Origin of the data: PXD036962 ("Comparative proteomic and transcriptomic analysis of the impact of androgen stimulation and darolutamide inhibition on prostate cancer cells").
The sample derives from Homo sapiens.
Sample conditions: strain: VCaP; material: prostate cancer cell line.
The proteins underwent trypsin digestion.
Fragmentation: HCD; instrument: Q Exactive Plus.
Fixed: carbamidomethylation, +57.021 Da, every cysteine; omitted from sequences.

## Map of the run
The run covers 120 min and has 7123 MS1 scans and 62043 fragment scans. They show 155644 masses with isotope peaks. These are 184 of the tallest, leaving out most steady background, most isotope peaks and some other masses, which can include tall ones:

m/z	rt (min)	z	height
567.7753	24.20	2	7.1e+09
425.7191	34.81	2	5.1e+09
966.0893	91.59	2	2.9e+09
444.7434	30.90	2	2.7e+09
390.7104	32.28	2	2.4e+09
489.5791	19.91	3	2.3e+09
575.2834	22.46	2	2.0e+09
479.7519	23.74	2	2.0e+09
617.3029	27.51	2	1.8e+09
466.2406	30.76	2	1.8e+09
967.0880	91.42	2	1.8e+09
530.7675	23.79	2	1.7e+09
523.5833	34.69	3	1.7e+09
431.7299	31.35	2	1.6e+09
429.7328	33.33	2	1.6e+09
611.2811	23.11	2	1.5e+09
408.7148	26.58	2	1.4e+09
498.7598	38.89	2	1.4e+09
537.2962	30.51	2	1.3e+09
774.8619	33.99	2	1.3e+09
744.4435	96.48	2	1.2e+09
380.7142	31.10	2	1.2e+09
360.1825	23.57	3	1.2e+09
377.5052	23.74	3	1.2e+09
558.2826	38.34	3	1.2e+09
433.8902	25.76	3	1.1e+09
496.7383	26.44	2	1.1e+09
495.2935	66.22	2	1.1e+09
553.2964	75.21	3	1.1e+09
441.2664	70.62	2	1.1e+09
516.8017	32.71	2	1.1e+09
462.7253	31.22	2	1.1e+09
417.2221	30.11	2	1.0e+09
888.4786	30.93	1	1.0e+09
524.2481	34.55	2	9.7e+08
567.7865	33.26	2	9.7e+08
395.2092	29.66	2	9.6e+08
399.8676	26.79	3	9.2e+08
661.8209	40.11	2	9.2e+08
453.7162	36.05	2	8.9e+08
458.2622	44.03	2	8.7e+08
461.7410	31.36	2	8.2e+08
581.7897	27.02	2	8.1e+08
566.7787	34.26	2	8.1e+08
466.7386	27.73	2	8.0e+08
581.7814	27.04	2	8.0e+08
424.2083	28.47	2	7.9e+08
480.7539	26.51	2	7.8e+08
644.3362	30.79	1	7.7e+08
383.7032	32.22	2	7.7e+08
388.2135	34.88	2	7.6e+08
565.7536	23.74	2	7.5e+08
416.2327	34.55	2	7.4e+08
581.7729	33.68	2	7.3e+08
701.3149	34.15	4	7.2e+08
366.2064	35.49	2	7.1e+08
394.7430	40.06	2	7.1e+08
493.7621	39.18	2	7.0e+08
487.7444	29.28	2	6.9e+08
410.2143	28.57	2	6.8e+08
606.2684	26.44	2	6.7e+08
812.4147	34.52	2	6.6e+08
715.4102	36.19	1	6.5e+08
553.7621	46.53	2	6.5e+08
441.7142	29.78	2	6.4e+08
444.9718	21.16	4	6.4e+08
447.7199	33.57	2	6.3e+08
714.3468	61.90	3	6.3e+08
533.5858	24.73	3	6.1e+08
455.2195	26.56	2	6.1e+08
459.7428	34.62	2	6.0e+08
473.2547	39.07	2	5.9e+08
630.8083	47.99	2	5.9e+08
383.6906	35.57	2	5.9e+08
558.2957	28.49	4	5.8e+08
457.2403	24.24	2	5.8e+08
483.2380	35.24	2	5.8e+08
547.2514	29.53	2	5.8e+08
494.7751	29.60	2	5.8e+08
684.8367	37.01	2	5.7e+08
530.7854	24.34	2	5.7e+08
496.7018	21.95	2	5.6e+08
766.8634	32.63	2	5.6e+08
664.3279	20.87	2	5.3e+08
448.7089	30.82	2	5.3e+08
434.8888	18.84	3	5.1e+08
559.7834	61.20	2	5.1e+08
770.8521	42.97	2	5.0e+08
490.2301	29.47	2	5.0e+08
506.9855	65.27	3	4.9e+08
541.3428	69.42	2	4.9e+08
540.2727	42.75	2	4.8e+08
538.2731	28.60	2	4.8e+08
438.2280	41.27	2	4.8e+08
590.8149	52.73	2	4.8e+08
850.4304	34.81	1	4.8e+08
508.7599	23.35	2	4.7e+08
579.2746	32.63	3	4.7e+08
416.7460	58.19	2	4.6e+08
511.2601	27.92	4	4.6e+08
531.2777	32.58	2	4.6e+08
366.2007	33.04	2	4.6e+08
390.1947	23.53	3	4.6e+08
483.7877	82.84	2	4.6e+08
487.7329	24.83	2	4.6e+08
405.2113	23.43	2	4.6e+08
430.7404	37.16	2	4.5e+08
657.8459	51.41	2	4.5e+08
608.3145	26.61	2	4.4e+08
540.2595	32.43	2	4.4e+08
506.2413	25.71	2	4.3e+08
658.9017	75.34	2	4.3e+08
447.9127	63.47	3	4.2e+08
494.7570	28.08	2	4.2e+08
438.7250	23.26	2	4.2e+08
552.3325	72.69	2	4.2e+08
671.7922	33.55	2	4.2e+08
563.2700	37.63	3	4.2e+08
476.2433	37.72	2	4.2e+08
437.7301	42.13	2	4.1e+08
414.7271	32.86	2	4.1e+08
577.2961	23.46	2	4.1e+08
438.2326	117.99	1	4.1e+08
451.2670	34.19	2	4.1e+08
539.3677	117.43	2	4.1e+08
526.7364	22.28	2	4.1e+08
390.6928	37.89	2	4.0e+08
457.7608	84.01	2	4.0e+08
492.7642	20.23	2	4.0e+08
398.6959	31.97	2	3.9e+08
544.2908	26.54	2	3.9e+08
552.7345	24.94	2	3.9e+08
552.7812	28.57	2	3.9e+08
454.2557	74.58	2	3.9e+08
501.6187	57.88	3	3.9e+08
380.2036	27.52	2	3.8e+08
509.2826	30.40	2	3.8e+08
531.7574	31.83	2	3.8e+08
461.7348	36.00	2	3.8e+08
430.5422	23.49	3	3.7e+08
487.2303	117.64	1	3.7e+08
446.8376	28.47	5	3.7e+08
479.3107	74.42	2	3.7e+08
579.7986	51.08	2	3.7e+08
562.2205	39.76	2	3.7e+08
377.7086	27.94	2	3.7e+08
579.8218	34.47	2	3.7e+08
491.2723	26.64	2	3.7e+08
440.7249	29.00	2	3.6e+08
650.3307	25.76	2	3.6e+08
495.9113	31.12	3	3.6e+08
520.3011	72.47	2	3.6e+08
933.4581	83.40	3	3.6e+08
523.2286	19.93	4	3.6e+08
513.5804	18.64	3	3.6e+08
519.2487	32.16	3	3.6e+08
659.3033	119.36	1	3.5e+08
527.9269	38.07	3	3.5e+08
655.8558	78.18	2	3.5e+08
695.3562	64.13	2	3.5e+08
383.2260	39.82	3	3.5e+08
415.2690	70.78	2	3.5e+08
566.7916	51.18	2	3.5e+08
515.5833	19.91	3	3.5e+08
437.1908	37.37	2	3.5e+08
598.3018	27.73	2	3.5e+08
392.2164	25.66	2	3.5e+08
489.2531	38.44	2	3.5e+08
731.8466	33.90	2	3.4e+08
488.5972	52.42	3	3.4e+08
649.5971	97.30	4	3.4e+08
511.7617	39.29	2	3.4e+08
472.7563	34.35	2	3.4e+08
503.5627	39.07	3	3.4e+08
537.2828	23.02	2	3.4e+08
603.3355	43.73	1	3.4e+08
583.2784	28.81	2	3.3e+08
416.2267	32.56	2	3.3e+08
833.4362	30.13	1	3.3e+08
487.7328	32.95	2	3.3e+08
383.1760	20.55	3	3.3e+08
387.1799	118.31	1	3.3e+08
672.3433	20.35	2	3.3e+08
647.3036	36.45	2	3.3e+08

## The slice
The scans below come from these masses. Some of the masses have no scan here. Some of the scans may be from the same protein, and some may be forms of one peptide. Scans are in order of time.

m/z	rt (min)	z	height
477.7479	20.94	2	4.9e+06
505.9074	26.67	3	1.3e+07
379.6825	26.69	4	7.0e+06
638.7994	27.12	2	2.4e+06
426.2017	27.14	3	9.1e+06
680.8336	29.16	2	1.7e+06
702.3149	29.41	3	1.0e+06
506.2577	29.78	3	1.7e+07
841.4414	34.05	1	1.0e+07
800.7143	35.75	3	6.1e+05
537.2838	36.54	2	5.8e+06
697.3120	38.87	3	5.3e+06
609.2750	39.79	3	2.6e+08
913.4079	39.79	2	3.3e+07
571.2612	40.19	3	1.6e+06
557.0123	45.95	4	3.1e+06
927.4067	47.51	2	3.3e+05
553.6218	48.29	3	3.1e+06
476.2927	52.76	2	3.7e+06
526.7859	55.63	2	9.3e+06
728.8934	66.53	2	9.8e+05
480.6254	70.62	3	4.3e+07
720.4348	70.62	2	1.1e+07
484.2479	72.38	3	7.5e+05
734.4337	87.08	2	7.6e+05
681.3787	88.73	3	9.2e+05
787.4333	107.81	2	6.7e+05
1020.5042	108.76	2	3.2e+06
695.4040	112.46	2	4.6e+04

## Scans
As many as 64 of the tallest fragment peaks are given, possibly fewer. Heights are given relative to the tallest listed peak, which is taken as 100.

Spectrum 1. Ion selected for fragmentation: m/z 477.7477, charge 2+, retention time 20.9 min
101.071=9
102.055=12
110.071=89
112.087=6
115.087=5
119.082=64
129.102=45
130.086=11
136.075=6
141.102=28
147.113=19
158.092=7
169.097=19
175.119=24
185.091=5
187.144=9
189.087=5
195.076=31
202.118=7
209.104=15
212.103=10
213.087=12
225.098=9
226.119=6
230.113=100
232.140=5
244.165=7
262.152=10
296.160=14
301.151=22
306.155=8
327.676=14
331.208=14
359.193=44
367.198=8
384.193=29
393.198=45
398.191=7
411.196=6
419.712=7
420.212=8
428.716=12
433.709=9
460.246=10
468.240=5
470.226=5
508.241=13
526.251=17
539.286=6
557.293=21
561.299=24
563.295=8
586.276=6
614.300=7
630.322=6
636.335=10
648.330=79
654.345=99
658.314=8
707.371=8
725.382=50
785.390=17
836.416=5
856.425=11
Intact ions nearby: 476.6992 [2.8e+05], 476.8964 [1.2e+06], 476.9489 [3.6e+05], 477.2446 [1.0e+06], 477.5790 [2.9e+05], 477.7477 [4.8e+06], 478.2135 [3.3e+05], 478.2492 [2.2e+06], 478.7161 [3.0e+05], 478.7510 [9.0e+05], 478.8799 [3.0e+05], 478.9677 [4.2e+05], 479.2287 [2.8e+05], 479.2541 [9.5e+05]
Leading candidate: TQAPPTPDK
Estimated confidence: very strong, 99%
Protein: Solute carrier family 12 member 7 (SLC12A7, Q9Y666)
What each peak is:
147.11 → y1
359.19 → y3
557.29 → y5
654.35 → y6
327.68 → y6^2+
725.38 → y7
230.11 → b2
301.15 → b3
129.10 → y1-H2O
130.09 → y1-NH3
539.29 → y5-H2O
636.34 → y6-H2O
707.37 → y7-H2O
836.42 → y8-NH3
212.10 → b2-H2O
213.09 → b2-NH3
202.12 → a2
296.16 → int PPT
367.20 → int APPT
508.24 → int PPTPD
101.07 → imm Q

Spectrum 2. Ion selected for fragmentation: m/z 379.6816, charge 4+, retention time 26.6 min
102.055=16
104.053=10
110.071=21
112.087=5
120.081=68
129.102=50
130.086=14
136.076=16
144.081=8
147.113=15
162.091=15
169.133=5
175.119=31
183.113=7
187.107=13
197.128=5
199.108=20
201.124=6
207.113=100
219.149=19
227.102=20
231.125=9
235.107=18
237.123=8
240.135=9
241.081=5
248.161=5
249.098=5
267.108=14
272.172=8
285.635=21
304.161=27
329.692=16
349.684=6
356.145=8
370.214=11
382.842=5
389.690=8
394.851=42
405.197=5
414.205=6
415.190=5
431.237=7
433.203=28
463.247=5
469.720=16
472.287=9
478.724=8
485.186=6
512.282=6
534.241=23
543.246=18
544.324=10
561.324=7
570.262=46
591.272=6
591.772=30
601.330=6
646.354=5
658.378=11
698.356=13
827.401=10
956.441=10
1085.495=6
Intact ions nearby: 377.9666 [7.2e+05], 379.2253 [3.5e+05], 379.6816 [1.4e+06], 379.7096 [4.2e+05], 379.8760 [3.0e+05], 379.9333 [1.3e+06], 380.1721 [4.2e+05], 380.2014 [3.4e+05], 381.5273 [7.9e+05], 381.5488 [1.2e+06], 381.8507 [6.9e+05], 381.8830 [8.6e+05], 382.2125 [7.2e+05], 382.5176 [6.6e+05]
Leading candidate: SFVPEEEKHEER
Estimated confidence: very strong, 99%
Protein: PHD finger protein 14 (PHF14, O94880)
What each peak is:
175.12 → y1
304.16 → y2
433.20 → y3
570.26 → y4
285.64 → y4^2+
698.36 → y5
349.68 → y5^2+
827.40 → y6
414.21 → y6^2+
956.44 → y7
478.72 → y7^2+
543.25 → y8^2+
591.77 → y9^2+
394.85 → y9^3+
235.11 → b2
415.19 → y3-H2O
405.20 → y6-H2O^2+
469.72 → y7-H2O^2+
534.24 → y8-H2O^2+
207.11 → a2
169.13 → int VP-CO
197.13 → int VP
199.11 → int PE-CO
227.10 → int PE
249.10 → int HE-H2O
267.11 → int HE
356.15 → int PEE
485.19 → int PEEE
102.06 → imm E
110.07 → imm H
112.09 → imm R-NH3
120.08 → imm F

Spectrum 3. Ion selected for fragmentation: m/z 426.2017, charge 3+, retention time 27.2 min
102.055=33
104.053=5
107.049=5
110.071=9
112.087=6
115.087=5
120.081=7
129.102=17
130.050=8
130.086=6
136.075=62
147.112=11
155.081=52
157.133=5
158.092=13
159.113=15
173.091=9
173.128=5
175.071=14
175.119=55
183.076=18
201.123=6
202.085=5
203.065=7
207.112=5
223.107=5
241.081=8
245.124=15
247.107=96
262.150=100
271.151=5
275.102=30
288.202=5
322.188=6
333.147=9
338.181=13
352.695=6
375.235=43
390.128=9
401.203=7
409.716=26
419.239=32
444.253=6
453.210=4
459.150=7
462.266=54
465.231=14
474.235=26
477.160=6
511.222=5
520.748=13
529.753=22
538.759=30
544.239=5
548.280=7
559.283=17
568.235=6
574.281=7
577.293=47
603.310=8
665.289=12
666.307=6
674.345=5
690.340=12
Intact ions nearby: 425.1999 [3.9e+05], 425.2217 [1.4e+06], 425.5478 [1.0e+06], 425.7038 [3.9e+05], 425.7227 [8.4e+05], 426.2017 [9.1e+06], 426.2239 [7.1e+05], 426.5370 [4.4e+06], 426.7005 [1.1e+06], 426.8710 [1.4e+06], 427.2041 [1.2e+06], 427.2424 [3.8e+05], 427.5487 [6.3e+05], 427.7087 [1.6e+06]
Leading candidate: EAEENREPFR
Estimated confidence: very strong, 99%
Protein: Phospholipid-transporting ATPase IC (ATP8B1, O43520)
What each peak is:
175.12 → y1
322.19 → y2
419.24 → y3
548.28 → y4
352.70 → y5^2+
409.72 → y6^2+
474.24 → y7^2+
538.76 → y8^2+
574.28 → y9^2+
158.09 → y1-NH3
401.20 → y6-NH3^2+
465.23 → y7-H2O^2+
529.75 → y8-H2O^2+
183.08 → b2-H2O
102.06 → a1
173.09 → a2
112.09 → imm R-NH3
120.08 → imm F

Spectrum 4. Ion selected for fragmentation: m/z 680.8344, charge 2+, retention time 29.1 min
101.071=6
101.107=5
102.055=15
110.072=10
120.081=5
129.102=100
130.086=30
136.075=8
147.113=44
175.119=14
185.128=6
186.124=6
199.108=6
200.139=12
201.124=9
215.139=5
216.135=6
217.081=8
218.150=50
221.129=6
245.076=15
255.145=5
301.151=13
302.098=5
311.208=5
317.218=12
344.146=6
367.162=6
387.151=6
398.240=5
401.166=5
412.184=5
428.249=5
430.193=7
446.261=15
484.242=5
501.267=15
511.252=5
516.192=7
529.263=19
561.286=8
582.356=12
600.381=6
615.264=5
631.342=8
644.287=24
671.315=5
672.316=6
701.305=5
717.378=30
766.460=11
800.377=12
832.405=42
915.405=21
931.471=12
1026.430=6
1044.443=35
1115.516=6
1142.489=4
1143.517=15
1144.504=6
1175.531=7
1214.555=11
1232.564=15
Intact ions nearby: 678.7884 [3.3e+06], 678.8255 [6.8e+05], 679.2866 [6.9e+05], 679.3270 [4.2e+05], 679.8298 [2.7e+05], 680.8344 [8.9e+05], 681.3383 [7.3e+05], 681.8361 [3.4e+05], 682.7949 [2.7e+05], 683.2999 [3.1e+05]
Leading candidate: KGDEVDGVDEVAK
Estimated confidence: very strong, 99%
Protein: Poly [ADP-ribose] polymerase 1 (PARP1, P09874)
What each peak is:
147.11 → y1
218.15 → y2
317.22 → y3
446.26 → y4
561.29 → y5
717.38 → y7
832.41 → y8
931.47 → y9
1232.56 → y12
186.12 → b2
301.15 → b3
430.19 → b4
529.26 → b5
644.29 → b6
701.31 → b7
800.38 → b8
915.41 → b9
1044.44 → b10
1143.52 → b11
1214.56 → b12
129.10 → y1-H2O
130.09 → y1-NH3
200.14 → y2-H2O
201.12 → y2-NH3
428.25 → y4-H2O
412.18 → b4-H2O
511.25 → b5-H2O
1026.43 → b10-H2O
101.11 → a1
501.27 → a5
1115.52 → a11
672.32 → parent-NH3^2+
217.08 → int DE-CO
245.08 → int DE
302.10 → int GDE
344.15 → int DEV
387.15 → int DGVD
401.17 → int GDEV
102.06 → imm E

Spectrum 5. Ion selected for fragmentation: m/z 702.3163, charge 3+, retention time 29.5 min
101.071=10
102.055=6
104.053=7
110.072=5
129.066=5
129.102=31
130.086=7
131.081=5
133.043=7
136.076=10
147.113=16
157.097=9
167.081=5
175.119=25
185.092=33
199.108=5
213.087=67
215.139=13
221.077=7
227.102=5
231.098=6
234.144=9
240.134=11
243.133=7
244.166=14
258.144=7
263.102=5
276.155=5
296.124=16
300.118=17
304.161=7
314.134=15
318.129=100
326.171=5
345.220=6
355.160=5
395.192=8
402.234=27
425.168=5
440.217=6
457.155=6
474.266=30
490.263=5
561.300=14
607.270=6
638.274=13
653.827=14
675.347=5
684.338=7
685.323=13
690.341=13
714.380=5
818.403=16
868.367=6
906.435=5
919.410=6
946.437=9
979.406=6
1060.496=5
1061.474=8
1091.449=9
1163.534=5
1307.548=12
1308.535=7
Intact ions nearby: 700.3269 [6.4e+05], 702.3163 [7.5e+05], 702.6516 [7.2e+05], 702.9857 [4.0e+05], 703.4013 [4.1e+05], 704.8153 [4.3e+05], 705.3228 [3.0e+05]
Leading candidate: EKDSVM[+15.9949]SANGKPDPDTVPDS
Estimated confidence: weak, 60%
Competing matches: none of these, weak, 40%
Protein: Large ribosomal subunit protein uL10m (MRPL10, Q7Z7H8), if the peptide is right
What each peak is:
221.08 → y2
318.13 → y3
258.14 → b2
1163.53 → b11
300.12 → y3-H2O
240.13 → b2-H2O
355.16 → b3-H2O
102.06 → a1
296.12 → int PDT-H2O
314.13 → int PDT
425.17 → int PDPD
104.05 → imm M

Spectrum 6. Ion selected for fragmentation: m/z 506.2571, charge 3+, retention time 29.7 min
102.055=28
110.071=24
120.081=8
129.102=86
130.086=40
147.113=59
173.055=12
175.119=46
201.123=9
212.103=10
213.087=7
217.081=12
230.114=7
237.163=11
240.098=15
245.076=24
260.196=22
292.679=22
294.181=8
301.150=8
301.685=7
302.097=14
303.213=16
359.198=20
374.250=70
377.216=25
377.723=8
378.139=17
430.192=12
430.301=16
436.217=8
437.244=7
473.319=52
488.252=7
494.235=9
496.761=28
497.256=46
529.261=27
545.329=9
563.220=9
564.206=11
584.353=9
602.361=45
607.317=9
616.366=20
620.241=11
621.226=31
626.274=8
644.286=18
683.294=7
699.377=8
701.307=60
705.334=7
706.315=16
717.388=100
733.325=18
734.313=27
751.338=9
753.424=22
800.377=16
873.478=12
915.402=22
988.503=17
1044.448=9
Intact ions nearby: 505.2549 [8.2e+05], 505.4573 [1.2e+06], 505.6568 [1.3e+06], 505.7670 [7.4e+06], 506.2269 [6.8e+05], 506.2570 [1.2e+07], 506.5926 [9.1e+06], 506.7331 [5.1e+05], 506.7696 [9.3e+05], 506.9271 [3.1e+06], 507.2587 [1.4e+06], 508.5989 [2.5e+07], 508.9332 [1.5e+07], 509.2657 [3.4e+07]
Compared with scan 4, the neutral mass is about 156.10 Da heavier. Recurring here: that scan's b4, b5, b6, b7, b8, b9, b10 and y1. Shifted by that mass: scan 4's y4 to 602.36 (y5 here), y5 to 717.39 (y6 here), y7 to 873.48 (y8 here), y8 to 988.50 (y9 here).
Leading candidate: KGDEVDGVDEVAK[+27.9949]K
Estimated confidence: strong, 90%
Protein: Poly [ADP-ribose] polymerase 1 (PARP1, P09874)
What each peak is:
147.11 → y1
602.36 → y5
301.69 → y5^2+
717.39 → y6
359.20 → y6^2+
873.48 → y8
437.24 → y8^2+
988.50 → y9
301.15 → b3
430.19 → b4
529.26 → b5
644.29 → b6
701.31 → b7
800.38 → b8
915.40 → b9
1044.45 → b10
129.10 → y1-H2O
130.09 → y1-NH3
292.68 → y5-H2O^2+
699.38 → y6-H2O
626.27 → b6-H2O
683.29 → b7-H2O
302.10 → int GDE
102.06 → imm E

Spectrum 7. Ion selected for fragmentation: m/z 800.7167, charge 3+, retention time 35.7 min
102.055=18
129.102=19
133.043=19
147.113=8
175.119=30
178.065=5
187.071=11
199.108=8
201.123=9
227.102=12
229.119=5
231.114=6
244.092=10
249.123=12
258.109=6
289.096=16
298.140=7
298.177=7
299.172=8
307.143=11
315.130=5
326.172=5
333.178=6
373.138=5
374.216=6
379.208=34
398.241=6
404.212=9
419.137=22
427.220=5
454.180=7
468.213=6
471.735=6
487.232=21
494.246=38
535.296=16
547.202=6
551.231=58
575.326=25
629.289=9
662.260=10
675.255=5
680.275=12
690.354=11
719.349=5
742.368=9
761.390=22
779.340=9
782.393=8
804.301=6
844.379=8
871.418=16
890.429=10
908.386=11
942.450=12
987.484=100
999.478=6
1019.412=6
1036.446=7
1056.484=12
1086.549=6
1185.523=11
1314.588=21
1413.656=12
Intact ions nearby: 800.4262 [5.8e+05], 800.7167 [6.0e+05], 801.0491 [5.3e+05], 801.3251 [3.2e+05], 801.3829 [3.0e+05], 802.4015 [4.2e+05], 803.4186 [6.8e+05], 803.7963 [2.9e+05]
Leading candidate: KGQEADLEAGGEEVPEANGSAGKR picked at isotope +1
Estimated confidence: strong, 90%
What each peak is:
175.12 → y1
575.33 → y6
629.29 → b6
742.37 → b7
871.42 → b8
942.45 → b9
471.74 → b9^2+
999.48 → b10
1056.48 → b11
1185.52 → b12
1314.59 → b13
1413.66 → b14
249.12 → b5-NH3^2+
244.09 → int GGE
258.11 → int EAG
298.14 → int PEA
315.13 → int GQE
326.17 → int EVP
373.14 → int GGEE
102.06 → imm E

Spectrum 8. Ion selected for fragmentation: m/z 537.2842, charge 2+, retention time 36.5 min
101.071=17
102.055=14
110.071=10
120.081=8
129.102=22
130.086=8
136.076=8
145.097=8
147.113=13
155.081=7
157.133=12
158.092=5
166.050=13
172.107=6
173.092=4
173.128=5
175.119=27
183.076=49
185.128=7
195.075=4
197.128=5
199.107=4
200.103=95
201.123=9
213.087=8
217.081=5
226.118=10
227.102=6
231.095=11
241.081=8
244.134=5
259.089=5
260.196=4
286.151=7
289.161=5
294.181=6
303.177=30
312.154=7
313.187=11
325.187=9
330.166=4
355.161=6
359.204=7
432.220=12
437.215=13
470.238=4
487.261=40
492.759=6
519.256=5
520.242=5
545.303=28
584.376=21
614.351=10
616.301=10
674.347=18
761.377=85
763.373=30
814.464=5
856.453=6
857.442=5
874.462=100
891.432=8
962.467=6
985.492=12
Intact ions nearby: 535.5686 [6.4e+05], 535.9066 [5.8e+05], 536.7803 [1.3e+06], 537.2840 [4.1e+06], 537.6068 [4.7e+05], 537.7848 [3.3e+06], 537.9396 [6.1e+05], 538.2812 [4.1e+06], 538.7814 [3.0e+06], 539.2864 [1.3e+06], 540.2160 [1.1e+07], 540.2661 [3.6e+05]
Leading candidate: AQLSEIEQR
Estimated confidence: very strong, 99%
Protein: Syntaxin-19 (STX19, Q8N4C7)
What each peak is:
175.12 → y1
303.18 → y2
432.22 → y3
545.30 → y4
674.35 → y5
761.38 → y6
874.46 → y7
200.10 → b2
313.19 → b3
158.09 → y1-NH3
286.15 → y2-NH3
856.45 → y7-H2O
857.44 → y7-NH3
985.49 → y8-NH3
492.76 → y8-H2O^2+
183.08 → b2-NH3
172.11 → a2
173.13 → int LS-CO
201.12 → int LS
217.08 → int SE
312.15 → int LSE-H2O
330.17 → int LSE
101.07 → imm Q
102.06 → imm E

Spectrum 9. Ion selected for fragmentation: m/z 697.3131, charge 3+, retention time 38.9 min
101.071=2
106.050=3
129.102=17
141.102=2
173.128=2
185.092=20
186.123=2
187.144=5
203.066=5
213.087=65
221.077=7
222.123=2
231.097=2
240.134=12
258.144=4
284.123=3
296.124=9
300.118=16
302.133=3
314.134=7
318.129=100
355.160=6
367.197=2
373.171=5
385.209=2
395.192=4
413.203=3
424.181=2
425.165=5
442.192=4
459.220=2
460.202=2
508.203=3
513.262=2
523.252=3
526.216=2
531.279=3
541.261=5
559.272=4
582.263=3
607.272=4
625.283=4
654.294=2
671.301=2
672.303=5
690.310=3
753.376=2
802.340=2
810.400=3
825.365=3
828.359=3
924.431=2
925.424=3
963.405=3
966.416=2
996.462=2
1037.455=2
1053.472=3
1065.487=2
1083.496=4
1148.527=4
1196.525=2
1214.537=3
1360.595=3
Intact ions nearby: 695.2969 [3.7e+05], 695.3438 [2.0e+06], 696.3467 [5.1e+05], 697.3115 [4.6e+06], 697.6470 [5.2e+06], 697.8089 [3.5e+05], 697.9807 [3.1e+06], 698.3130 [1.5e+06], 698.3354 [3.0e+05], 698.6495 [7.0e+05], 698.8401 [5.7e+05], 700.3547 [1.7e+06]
Leading candidate: EKDSVMSAN[+0.9840]GKPDPDTVPDS
Estimated confidence: strong, 95%
Protein: Large ribosomal subunit protein uL10m (MRPL10, Q7Z7H8)
What each peak is:
106.05 → y1
221.08 → y2
318.13 → y3
654.29 → y19^3+
258.14 → b2
373.17 → b3
460.20 → b4
559.27 → b5
690.31 → b6
963.41 → b9
1148.53 → b11
1360.60 → b13
203.07 → y2-H2O
300.12 → y3-H2O
1053.47 → y10-NH3
240.13 → b2-H2O
355.16 → b3-H2O
442.19 → b4-H2O
541.26 → b5-H2O
672.30 → b6-H2O
828.36 → b16-H2O^2+
531.28 → a5
185.09 → int PD-CO
186.12 → int GK
213.09 → int PD
284.12 → int DSV-H2O
296.12 → int PDT-H2O
302.13 → int DSV
314.13 → int PDT
413.20 → int PDTV
425.17 → int PDPD
526.22 → int PDPDT
625.28 → int PDPDTV

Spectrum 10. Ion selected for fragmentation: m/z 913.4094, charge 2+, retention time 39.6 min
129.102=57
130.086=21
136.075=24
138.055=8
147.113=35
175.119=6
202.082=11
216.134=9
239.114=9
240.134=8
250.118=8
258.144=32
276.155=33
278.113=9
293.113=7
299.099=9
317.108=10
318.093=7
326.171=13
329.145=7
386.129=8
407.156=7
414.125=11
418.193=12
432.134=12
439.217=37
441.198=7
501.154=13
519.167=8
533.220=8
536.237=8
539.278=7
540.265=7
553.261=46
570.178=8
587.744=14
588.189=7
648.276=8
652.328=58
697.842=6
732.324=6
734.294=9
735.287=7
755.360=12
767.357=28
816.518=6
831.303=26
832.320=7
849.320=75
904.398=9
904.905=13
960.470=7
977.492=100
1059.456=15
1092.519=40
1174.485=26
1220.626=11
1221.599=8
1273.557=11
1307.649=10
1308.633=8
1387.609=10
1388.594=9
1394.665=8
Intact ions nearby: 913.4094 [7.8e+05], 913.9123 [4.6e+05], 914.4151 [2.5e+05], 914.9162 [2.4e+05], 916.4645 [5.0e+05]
Leading candidate: GGSDDSSKDPIDVNYEK
Estimated confidence: very strong, 99%
Protein: Poly [ADP-ribose] polymerase 1 (PARP1, P09874)
What each peak is:
147.11 → y1
276.16 → y2
439.22 → y3
553.26 → y4
652.33 → y5
767.36 → y6
977.49 → y8
1092.52 → y9
1307.65 → y11
1394.67 → y12
697.84 → y12^2+
755.36 → y13^2+
202.08 → b3
317.11 → b4
432.13 → b5
519.17 → b6
734.29 → b8
849.32 → b9
1059.46 → b11
1174.49 → b12
587.74 → b12^2+
1273.56 → b13
129.10 → y1-H2O
130.09 → y1-NH3
258.14 → y2-H2O
536.24 → y4-NH3
960.47 → y8-NH3
299.10 → b4-H2O
414.13 → b5-H2O
501.15 → b6-H2O
588.19 → b7-H2O
831.30 → b9-H2O
904.40 → parent-H2O^2+
216.13 → int SK
250.12 → int NY-CO
278.11 → int NY
293.11 → int YE
318.09 → int SDD
326.17 → int DPI
329.15 → int DVN
407.16 → int NYE
418.19 → int DSSK
441.20 → int DPID
539.28 → int PIDVN
136.08 → imm Y
904.91 → parent-H2O^2+ isotope

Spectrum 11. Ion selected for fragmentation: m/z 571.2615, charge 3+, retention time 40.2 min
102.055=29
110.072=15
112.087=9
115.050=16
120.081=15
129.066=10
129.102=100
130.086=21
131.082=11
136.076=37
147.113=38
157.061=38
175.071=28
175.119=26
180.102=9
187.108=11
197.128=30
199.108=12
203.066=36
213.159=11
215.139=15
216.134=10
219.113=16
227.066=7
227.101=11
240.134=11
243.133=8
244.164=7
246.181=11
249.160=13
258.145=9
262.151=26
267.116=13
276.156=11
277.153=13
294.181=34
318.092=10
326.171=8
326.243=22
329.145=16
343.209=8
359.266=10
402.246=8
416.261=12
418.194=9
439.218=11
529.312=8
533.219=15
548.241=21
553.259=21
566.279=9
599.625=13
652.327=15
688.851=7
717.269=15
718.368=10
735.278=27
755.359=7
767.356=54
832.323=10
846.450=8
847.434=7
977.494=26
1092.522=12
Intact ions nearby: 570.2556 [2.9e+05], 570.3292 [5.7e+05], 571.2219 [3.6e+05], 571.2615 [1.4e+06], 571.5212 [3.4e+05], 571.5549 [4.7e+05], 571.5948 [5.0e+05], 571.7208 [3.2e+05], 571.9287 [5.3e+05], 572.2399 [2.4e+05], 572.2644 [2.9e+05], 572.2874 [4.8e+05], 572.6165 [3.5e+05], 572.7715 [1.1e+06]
Compared with scan 10, the neutral mass is about 114.04 Da lighter. Shared peaks include that scan's y2, y3, y4, y5, y6, y8, y9 and y13^2+. Moved by the same mass: that scan's b4 to 203.07 (b2 here), b5 to 318.09 (b3 here), b9 to 735.28 (b7 here).
Leading candidate: SDDSSKDPIDVNYEK
Estimated confidence: very strong, 99%
Protein: Poly [ADP-ribose] polymerase 1 (PARP1, P09874)
What each peak is:
147.11 → y1
276.16 → y2
439.22 → y3
553.26 → y4
652.33 → y5
767.36 → y6
977.49 → y8
1092.52 → y9
755.36 → y13^2+
203.07 → b2
318.09 → b3
735.28 → b7
832.32 → b8
129.10 → y1-H2O
130.09 → y1-NH3
258.15 → y2-H2O
717.27 → b7-H2O
175.07 → a2
326.17 → int DPI
329.15 → int DVN
418.19 → int DSSK
102.06 → imm E
136.08 → imm Y

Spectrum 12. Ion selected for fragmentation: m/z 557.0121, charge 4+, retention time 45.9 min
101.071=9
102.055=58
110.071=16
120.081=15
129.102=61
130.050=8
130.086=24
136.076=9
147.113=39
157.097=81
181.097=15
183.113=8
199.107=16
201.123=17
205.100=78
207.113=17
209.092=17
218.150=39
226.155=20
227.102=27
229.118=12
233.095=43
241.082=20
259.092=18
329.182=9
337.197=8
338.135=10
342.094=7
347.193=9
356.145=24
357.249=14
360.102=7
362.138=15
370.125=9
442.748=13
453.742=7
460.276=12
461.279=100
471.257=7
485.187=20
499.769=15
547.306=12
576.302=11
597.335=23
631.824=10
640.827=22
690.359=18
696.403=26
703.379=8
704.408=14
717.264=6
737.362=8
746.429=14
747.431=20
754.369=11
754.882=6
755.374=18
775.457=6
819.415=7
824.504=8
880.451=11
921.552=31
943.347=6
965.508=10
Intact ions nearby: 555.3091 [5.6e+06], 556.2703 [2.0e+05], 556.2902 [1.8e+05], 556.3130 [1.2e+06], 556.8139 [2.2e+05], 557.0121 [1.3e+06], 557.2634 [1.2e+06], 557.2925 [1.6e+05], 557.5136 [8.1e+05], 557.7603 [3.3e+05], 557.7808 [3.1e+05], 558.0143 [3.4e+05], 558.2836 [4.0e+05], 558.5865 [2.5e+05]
Leading candidate: TMEPEEEVEDDPKVHLEAK
Estimated confidence: very strong, 99%
Protein: T-box transcription factor TBX3 (TBX3, O15119)
What each peak is:
147.11 → y1
218.15 → y2
347.19 → y3
460.28 → y4
597.34 → y5
696.40 → y6
824.50 → y7
921.55 → y8
461.28 → y8^2+
576.30 → y10^2+
640.83 → y11^2+
690.36 → y12^2+
754.88 → y13^2+
233.10 → b2
362.14 → b3
129.10 → y1-H2O
130.09 → y1-NH3
201.12 → y2-NH3
329.18 → y3-H2O
631.82 → y11-H2O^2+
205.10 → a2
199.11 → int EP-CO
209.09 → int EP-H2O
226.16 → int PK
227.10 → int EP
229.12 → int EV
241.08 → int EE-H2O
259.09 → int EE
338.14 → int EPE-H2O
342.09 → int EDD-H2O
356.15 → int EPE
360.10 → int EDD
485.19 → int EPEE
704.41 → int PKVHLE
102.06 → imm E
110.07 → imm H

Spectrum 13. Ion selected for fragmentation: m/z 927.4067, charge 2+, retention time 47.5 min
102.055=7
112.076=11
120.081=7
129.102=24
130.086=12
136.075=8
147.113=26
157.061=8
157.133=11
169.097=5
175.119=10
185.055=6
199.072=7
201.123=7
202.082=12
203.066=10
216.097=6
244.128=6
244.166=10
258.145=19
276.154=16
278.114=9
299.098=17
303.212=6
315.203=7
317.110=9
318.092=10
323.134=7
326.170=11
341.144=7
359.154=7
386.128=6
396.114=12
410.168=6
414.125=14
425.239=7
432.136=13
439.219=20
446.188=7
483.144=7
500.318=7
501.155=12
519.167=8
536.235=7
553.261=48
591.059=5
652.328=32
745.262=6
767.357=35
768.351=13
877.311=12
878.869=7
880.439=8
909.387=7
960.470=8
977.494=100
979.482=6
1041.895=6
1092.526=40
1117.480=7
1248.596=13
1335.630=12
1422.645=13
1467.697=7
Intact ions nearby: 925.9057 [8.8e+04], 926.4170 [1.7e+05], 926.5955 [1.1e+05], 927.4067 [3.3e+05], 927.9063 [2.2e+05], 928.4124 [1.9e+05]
Against scan 10, this peptide measures about 27.99 Da heavier. Recurring here: that scan's y1, y2, y3, y4, y5, y6, y8 and y9. Shifted by that mass: scan 10's b9 to 877.31, y11 to 1335.63.
Leading candidate: GGSDDSSK[+27.9949]DPIDVNYEK
Estimated confidence: strong, 90%
Protein: Poly [ADP-ribose] polymerase 1 (PARP1, P09874)
What each peak is:
147.11 → y1
276.15 → y2
439.22 → y3
553.26 → y4
652.33 → y5
767.36 → y6
880.44 → y7
977.49 → y8
1092.53 → y9
1335.63 → y11
202.08 → b3
317.11 → b4
432.14 → b5
519.17 → b6
877.31 → b9
129.10 → y1-H2O
130.09 → y1-NH3
258.15 → y2-H2O
536.24 → y4-NH3
960.47 → y8-NH3
299.10 → b4-H2O
414.13 → b5-H2O
501.16 → b6-H2O
745.26 → b8-NH3
185.06 → int SD-H2O
203.07 → int SD
244.13 → int SK[+27.9949]
278.11 → int NY
318.09 → int SDD
326.17 → int DPI
341.14 → int SK[+27.9949]D-H2O
359.15 → int SK[+27.9949]D
425.24 → int PIDV
446.19 → int DSSK[+27.9949]
102.06 → imm E
136.08 → imm Y

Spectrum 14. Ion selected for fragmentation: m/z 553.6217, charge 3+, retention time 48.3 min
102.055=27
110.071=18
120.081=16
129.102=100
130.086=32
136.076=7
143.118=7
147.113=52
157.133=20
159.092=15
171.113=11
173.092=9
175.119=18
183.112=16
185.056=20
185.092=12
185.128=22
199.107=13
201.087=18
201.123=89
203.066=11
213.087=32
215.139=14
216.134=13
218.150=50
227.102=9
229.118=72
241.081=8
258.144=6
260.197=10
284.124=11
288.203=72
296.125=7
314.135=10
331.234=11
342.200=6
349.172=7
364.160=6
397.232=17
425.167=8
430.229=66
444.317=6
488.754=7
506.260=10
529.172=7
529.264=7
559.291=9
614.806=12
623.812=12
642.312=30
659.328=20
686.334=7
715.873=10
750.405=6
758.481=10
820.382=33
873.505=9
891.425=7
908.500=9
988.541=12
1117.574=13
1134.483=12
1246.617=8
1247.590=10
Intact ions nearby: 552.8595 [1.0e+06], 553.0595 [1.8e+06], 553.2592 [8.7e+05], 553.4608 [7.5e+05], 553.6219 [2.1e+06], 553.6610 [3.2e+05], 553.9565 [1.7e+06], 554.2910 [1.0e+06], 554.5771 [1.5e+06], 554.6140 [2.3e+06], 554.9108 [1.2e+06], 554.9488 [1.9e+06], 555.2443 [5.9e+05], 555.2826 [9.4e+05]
Leading candidate: VELAEEDDGEKIAIK
Estimated confidence: very strong, 99%
Protein: Serine/threonine-protein kinase WNK1 (WNK1, Q9H4A3)
What each peak is:
147.11 → y1
260.20 → y2
331.23 → y3
444.32 → y4
758.48 → y7
873.51 → y8
1117.57 → y10
559.29 → y10^2+
1246.62 → y11
623.81 → y11^2+
659.33 → y12^2+
715.87 → y13^2+
229.12 → b2
342.20 → b3
129.10 → y1-H2O
130.09 → y1-NH3
614.81 → y11-H2O^2+
201.12 → a2
102.06 → imm E

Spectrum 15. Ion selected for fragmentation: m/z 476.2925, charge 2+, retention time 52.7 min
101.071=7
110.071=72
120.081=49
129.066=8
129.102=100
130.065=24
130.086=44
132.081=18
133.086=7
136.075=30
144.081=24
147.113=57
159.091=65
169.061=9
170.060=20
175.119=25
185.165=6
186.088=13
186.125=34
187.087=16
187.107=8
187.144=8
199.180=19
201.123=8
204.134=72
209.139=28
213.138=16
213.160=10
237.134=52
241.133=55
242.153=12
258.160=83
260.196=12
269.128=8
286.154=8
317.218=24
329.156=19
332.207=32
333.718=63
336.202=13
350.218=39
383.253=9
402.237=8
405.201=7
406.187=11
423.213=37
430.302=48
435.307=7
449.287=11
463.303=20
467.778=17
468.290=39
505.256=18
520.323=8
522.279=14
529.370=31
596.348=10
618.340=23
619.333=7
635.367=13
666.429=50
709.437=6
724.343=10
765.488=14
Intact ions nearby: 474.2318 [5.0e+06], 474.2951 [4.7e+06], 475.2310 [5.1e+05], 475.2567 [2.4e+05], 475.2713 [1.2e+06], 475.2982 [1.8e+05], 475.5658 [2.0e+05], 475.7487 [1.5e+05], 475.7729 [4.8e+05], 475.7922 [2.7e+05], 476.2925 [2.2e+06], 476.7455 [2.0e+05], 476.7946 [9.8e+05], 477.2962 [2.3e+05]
Leading candidate: WVHVLIGK
Estimated confidence: very strong, 99%
Protein: N-acylethanolamine-hydrolyzing acid amidase (NAAA, Q02083)
What each peak is:
147.11 → y1
204.13 → y2
317.22 → y3
430.30 → y4
529.37 → y5
666.43 → y6
333.72 → y6^2+
383.25 → y7^2+
286.15 → b2
423.21 → b3
522.28 → b4
635.37 → b5
129.10 → y1-H2O
130.09 → y1-NH3
186.13 → y2-H2O
187.11 → y2-NH3
405.20 → b3-H2O
258.16 → a2
467.78 → parent-NH3^2+
185.17 → int VL-CO
209.14 → int VH-CO
213.16 → int VL
237.13 → int VH
336.20 → int VHV
350.22 → int HVL
449.29 → int VHVL
463.30 → int HVLI
110.07 → imm H
159.09 → imm W

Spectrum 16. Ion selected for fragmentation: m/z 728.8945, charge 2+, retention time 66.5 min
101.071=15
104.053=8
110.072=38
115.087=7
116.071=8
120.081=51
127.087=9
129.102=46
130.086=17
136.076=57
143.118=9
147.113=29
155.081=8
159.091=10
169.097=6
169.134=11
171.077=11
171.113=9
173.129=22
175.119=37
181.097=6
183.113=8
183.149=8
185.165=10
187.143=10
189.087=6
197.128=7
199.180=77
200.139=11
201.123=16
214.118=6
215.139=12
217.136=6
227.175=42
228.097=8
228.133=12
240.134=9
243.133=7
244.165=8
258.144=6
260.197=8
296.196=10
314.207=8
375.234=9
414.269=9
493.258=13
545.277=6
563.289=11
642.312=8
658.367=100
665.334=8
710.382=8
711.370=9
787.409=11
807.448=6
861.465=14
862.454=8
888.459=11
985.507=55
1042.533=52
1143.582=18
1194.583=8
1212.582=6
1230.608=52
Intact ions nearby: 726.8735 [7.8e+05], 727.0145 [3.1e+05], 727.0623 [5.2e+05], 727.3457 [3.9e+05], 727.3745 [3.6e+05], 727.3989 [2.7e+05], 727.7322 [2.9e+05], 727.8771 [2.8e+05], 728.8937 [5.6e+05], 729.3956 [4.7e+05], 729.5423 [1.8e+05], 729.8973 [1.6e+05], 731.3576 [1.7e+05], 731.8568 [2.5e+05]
Leading candidate: LLSTGPTEPWSIR
Estimated confidence: very strong, 99%
Protein: Bromodomain-containing protein 8 (BRD8, Q9H0E9)
What each peak is:
175.12 → y1
375.23 → y3
658.37 → y5
787.41 → y6
888.46 → y7
985.51 → y8
493.26 → y8^2+
1042.53 → y9
1143.58 → y10
1230.61 → y11
227.18 → b2
314.21 → b3
563.29 → y10-H2O^2+
296.20 → b3-H2O
199.18 → a2
127.09 → int GP-CO
155.08 → int GP
171.08 → int ST-H2O
173.13 → int LS-CO
183.11 → int LS-H2O
189.09 → int ST
201.12 → int LS
159.09 → imm W

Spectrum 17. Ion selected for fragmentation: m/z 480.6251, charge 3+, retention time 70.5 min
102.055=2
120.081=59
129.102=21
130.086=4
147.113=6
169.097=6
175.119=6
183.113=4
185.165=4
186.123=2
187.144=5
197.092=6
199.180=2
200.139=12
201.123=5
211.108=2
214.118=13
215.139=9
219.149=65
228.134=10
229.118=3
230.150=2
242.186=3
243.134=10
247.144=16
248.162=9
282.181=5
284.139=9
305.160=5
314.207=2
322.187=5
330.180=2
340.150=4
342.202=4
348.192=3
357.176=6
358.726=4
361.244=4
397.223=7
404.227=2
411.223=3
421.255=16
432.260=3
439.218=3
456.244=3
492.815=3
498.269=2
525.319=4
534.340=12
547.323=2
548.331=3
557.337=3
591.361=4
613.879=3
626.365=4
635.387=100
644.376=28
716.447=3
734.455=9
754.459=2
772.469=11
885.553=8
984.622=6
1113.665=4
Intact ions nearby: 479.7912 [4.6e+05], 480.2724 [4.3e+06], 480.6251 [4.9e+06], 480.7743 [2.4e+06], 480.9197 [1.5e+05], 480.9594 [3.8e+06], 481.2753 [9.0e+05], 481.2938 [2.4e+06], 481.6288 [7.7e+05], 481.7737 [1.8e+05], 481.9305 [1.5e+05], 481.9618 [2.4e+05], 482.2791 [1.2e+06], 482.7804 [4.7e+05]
Leading candidate: VNLEVIKPWITK
Estimated confidence: very strong, 99%
Protein: Serine/arginine repetitive matrix protein 1 (SRRM1, Q8IYB3)
What each peak is:
147.11 → y1
248.16 → y2
361.24 → y3
547.32 → y4
644.38 → y5
772.47 → y6
885.55 → y7
984.62 → y8
492.82 → y8^2+
1113.67 → y9
557.34 → y9^2+
613.88 → y10^2+
214.12 → b2
456.24 → b4
129.10 → y1-H2O
130.09 → y1-NH3
230.15 → y2-H2O
626.37 → y5-H2O
754.46 → y6-H2O
548.33 → y9-H2O^2+
197.09 → b2-NH3
439.22 → b4-NH3
186.12 → a2
342.20 → int LEV
357.18 → int NLE
397.22 → int PWI
498.27 → int PWIT
525.32 → int IKPW
102.06 → imm E

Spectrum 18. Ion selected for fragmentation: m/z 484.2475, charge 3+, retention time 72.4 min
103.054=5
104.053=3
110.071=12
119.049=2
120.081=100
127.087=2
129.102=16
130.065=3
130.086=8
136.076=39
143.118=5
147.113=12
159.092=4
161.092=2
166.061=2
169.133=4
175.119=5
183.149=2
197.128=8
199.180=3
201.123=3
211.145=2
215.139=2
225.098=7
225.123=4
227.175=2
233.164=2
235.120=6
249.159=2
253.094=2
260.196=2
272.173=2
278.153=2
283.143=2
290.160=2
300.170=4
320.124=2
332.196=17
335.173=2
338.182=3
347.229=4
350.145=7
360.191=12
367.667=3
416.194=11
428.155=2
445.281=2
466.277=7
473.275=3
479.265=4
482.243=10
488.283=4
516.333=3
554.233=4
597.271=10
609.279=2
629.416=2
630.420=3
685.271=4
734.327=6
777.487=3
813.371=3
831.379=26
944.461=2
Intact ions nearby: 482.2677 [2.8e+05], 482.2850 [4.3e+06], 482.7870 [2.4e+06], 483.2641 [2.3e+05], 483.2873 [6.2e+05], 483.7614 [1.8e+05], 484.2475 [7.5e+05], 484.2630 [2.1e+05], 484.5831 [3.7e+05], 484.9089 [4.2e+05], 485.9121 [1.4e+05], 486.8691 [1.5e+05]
Leading candidate: FYT[-18.0106]LIPHDFGMK
Estimated confidence: strong, 85%
Competing matches: none of these, very weak, 15%
Protein: Poly [ADP-ribose] polymerase 1 (PARP1, P09874)
What each peak is:
147.11 → y1
278.15 → y2
335.17 → y3
482.24 → y4
597.27 → y5
734.33 → y6
367.67 → y6^2+
831.38 → y7
416.19 → y7^2+
944.46 → y8
129.10 → y1-H2O
130.09 → y1-NH3
813.37 → y7-H2O
283.14 → a2
169.13 → int T[-18.0106]L-CO
183.15 → int IP-CO
197.13 → int T[-18.0106]L
199.18 → int LI-CO
211.15 → int IP
225.10 → int HD-CO
227.18 → int LI
235.12 → int PH
253.09 → int HD
320.12 → int DFG
350.15 → int PHD
360.19 → int YT[-18.0106]L
473.28 → int YT[-18.0106]LI
554.23 → int PHDFG
685.27 → int PHDFGM
104.05 → imm M
110.07 → imm H
120.08 → imm F
136.08 → imm Y

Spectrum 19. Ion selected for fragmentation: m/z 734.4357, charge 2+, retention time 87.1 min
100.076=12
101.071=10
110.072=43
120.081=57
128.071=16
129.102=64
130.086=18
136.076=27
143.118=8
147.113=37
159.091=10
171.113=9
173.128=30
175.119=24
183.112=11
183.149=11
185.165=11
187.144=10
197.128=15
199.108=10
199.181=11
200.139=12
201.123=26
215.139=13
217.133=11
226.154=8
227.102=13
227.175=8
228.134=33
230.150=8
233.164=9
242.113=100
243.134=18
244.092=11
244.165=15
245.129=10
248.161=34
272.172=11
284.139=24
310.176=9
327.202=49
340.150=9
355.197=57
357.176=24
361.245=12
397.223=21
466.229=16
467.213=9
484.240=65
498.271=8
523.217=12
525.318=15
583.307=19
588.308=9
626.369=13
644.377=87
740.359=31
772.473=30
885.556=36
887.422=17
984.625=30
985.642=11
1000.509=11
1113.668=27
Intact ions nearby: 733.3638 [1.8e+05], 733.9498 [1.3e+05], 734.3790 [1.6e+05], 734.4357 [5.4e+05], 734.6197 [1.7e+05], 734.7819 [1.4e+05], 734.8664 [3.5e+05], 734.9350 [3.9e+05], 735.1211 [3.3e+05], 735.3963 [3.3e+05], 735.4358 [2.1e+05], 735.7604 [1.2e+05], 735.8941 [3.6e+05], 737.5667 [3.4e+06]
Relative to scan 17, the neutral mass is about 28.00 Da heavier. Recurring here: scan 17's y1, y2, y3, y5, y6, y7, y8 and y9. Shifted by that mass: that scan's b4 to 484.24.
Leading candidate: [+27.9949]-VNLEVIKPWITK
Estimated confidence: strong, 90%
Protein: Serine/arginine repetitive matrix protein 1 (SRRM1, Q8IYB3)
What each peak is:
147.11 → y1
248.16 → y2
361.25 → y3
644.38 → y5
772.47 → y6
885.56 → y7
984.63 → y8
1113.67 → y9
128.07 → b1
242.11 → b2
355.20 → b3
484.24 → b4
583.31 → b5
129.10 → y1-H2O
130.09 → y1-NH3
230.15 → y2-H2O
626.37 → y5-H2O
466.23 → b4-H2O
467.21 → b4-NH3
100.08 → a1
327.20 → a3
187.14 → int IT-CO
197.13 → int IT-H2O
200.14 → int NL-CO
215.14 → int IT
226.15 → int KP
228.13 → int NL
243.13 → int LE
284.14 → int PW
357.18 → int NLE
397.22 → int PWI
498.27 → int PWIT
525.32 → int IKPW
159.09 → imm W

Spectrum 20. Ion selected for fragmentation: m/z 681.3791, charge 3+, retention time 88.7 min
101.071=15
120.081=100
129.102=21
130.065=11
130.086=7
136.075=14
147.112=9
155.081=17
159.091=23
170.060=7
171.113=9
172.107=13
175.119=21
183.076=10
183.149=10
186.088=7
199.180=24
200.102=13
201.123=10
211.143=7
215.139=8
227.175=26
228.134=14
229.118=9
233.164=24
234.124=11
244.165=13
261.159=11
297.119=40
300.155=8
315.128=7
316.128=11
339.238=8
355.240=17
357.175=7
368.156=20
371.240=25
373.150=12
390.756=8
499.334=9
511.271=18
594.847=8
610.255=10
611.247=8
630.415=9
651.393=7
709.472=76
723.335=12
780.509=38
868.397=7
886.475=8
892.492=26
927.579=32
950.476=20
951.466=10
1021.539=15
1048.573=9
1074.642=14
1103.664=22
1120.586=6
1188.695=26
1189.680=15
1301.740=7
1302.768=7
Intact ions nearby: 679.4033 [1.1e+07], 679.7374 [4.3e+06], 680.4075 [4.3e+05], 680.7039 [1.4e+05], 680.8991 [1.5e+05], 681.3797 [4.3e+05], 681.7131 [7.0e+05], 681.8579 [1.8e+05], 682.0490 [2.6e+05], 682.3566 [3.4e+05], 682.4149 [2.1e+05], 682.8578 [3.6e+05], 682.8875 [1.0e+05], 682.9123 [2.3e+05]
Leading candidate: QANAQDIINFFAPLKPVR
Estimated confidence: very strong, 99%
Protein: G-rich sequence factor 1 (GRSF1, Q12849)
What each peak is:
175.12 → y1
371.24 → y3
499.33 → y4
709.47 → y6
355.24 → y6^2+
780.51 → y7
390.76 → y7^2+
927.58 → y8
1074.64 → y9
1188.70 → y10
594.85 → y10^2+
651.39 → y11^2+
200.10 → b2
183.08 → b2-NH3
297.12 → b3-NH3
368.16 → b4-NH3
610.26 → b6-H2O
611.25 → b6-NH3
723.34 → b7-H2O
950.48 → b9-H2O
101.07 → a1
172.11 → a2
183.15 → int PL-CO
186.09 → int AN
199.18 → int II-CO
201.12 → int DI-CO
211.14 → int PL
227.18 → int II
228.13 → int IN
229.12 → int DI
315.13 → int AQD
339.24 → int PLK
357.18 → int QDI
120.08 → imm F

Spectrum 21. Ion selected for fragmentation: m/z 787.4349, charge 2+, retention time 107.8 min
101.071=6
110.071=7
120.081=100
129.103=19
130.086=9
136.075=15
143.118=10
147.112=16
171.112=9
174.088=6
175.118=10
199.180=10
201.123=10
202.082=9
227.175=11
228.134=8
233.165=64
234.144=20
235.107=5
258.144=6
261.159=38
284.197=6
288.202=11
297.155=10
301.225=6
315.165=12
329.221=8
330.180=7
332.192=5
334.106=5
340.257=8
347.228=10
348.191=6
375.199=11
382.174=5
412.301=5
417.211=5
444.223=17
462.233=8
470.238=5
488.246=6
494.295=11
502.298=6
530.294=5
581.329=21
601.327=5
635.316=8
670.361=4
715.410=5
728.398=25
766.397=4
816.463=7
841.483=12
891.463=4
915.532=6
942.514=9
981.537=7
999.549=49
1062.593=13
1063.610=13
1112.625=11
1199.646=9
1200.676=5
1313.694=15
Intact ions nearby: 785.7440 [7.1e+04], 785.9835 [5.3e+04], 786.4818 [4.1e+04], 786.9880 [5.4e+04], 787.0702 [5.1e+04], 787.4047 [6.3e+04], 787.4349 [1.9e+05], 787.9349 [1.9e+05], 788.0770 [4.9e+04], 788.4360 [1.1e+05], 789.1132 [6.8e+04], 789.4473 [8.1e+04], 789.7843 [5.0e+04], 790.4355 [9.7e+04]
Leading candidate: FLNSLGTIFSFISK
Estimated confidence: very strong, 99%
Protein: Ceramide-1-phosphate transfer protein (CPTP, Q5TA50)
What each peak is:
147.11 → y1
234.14 → y2
347.23 → y3
494.30 → y4
581.33 → y5
728.40 → y6
841.48 → y7
942.51 → y8
999.55 → y9
1112.63 → y10
1199.65 → y11
1313.69 → y12
261.16 → b2
375.20 → b3
462.23 → b4
129.10 → y1-H2O
130.09 → y1-NH3
329.22 → y3-H2O
981.54 → y9-H2O
444.22 → b4-H2O
233.17 → a2
143.12 → int LG-CO
171.11 → int LG
174.09 → int NS-CO
201.12 → int SL
202.08 → int NS
228.13 → int LN
235.11 → int FS
258.14 → int SLG
297.16 → int LNS-H2O
315.17 → int LNS
330.18 → int IFS-H2O
348.19 → int IFS
382.17 → int FSF
120.08 → imm F

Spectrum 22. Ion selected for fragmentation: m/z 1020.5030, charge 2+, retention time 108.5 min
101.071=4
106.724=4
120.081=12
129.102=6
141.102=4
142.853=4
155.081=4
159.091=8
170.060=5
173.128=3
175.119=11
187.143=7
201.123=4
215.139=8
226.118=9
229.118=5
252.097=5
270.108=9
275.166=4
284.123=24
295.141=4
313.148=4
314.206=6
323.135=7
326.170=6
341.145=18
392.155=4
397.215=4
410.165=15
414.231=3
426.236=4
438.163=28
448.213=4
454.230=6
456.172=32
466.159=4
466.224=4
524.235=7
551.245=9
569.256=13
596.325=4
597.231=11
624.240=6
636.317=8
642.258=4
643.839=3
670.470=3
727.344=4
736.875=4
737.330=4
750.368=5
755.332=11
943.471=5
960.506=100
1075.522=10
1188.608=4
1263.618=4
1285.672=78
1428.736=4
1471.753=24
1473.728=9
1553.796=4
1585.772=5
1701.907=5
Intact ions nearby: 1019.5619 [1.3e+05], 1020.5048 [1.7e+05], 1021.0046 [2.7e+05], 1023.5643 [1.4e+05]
Leading candidate: DGPADIWPLDPLNGAWFR
Estimated confidence: very strong, 99%
Protein: N-acylethanolamine-hydrolyzing acid amidase (NAAA, Q02083)
What each peak is:
175.12 → y1
636.32 → y5
750.37 → y6
960.51 → y8
1075.52 → y9
1188.61 → y10
1285.67 → y11
1471.75 → y12
270.11 → b3
341.15 → b4
456.17 → b5
569.26 → b6
755.33 → b7
943.47 → y8-NH3
252.10 → b3-H2O
323.14 → b4-H2O
438.16 → b5-H2O
551.25 → b6-H2O
737.33 → b7-H2O
313.15 → a4
727.34 → a7
155.08 → int GP
201.12 → int DI-CO
226.12 → int GPA
229.12 → int DI
284.12 → int PAD
326.17 → int PLD
120.08 → imm F
159.09 → imm W

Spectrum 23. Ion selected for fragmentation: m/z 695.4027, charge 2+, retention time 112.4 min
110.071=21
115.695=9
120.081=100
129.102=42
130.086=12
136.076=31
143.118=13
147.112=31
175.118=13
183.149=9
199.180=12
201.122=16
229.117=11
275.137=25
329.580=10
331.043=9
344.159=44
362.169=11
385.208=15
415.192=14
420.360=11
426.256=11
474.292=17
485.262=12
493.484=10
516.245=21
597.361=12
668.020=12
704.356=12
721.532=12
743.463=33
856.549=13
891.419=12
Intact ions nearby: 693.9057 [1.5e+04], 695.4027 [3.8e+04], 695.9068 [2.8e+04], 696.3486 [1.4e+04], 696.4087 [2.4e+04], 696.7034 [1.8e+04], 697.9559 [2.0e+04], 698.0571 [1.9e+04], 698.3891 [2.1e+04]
Leading candidate: [+27.9949]-VFSATLGLVDIVK
Estimated confidence: strong, 90%
Protein: Poly [ADP-ribose] polymerase 1 (PARP1, P09874)
What each peak is:
147.11 → y1
474.29 → y4
743.46 → y7
856.55 → y8
275.14 → b2
362.17 → b3
704.36 → b7
129.10 → y1-H2O
130.09 → y1-NH3
344.16 → b3-H2O
415.19 → b4-H2O
516.25 → b5-H2O
201.12 → int DI-CO
229.12 → int DI
385.21 → int GLVD
120.08 → imm F

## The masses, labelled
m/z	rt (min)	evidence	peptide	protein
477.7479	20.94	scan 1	TQAPPTPDK	SLC12A7
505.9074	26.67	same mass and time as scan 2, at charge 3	SFVPEEEKHEER	PHF14
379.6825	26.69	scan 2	SFVPEEEKHEER	PHF14
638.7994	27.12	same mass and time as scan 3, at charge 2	EAEENREPFR	ATP8B1
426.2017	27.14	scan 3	EAEENREPFR	ATP8B1
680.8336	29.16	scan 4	KGDEVDGVDEVAK	PARP1
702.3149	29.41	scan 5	EKDSVM[+15.9949]SANGKPDPDTVPDS (uncertain)	MRPL10, if the peptide is right
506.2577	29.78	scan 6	KGDEVDGVDEVAK[+27.9949]K	PARP1
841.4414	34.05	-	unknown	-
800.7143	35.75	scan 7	KGQEADLEAGGEEVPEANGSAGKR picked at isotope +1	-
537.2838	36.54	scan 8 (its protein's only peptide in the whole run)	AQLSEIEQR	STX19 (rests on one peptide)
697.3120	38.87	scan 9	EKDSVMSAN[+0.9840]GKPDPDTVPDS	MRPL10
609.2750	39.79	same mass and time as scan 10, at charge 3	GGSDDSSKDPIDVNYEK	PARP1
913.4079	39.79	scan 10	GGSDDSSKDPIDVNYEK	PARP1
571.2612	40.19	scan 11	SDDSSKDPIDVNYEK	PARP1
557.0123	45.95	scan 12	TMEPEEEVEDDPKVHLEAK	TBX3
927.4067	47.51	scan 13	GGSDDSSK[+27.9949]DPIDVNYEK	PARP1
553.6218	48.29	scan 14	VELAEEDDGEKIAIK	WNK1
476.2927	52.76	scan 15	WVHVLIGK	NAAA
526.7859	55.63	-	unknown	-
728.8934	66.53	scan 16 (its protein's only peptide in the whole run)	LLSTGPTEPWSIR	BRD8 (rests on one peptide)
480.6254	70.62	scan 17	VNLEVIKPWITK	SRRM1
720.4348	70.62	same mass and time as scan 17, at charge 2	VNLEVIKPWITK	SRRM1
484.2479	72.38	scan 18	FYT[-18.0106]LIPHDFGMK	PARP1
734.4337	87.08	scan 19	[+27.9949]-VNLEVIKPWITK	SRRM1
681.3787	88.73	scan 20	QANAQDIINFFAPLKPVR	GRSF1
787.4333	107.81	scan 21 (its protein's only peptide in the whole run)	FLNSLGTIFSFISK	CPTP (rests on one peptide)
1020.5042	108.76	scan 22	DGPADIWPLDPLNGAWFR	NAAA
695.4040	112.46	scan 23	[+27.9949]-VFSATLGLVDIVK	PARP1

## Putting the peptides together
- Scans 4, 6, 10, 11, 13, 18 and 23: 6 peptides of Poly [ADP-ribose] polymerase 1 (PARP1, P09874). These scans cover residues 209-222, 552-564, 736-747 and 780-796 of its 1014 residues.
- Scans 15 and 22: 2 peptides of N-acylethanolamine-hydrolyzing acid amidase (NAAA, Q02083). These scans cover residues 75-82 and 266-283 of its 359 residues.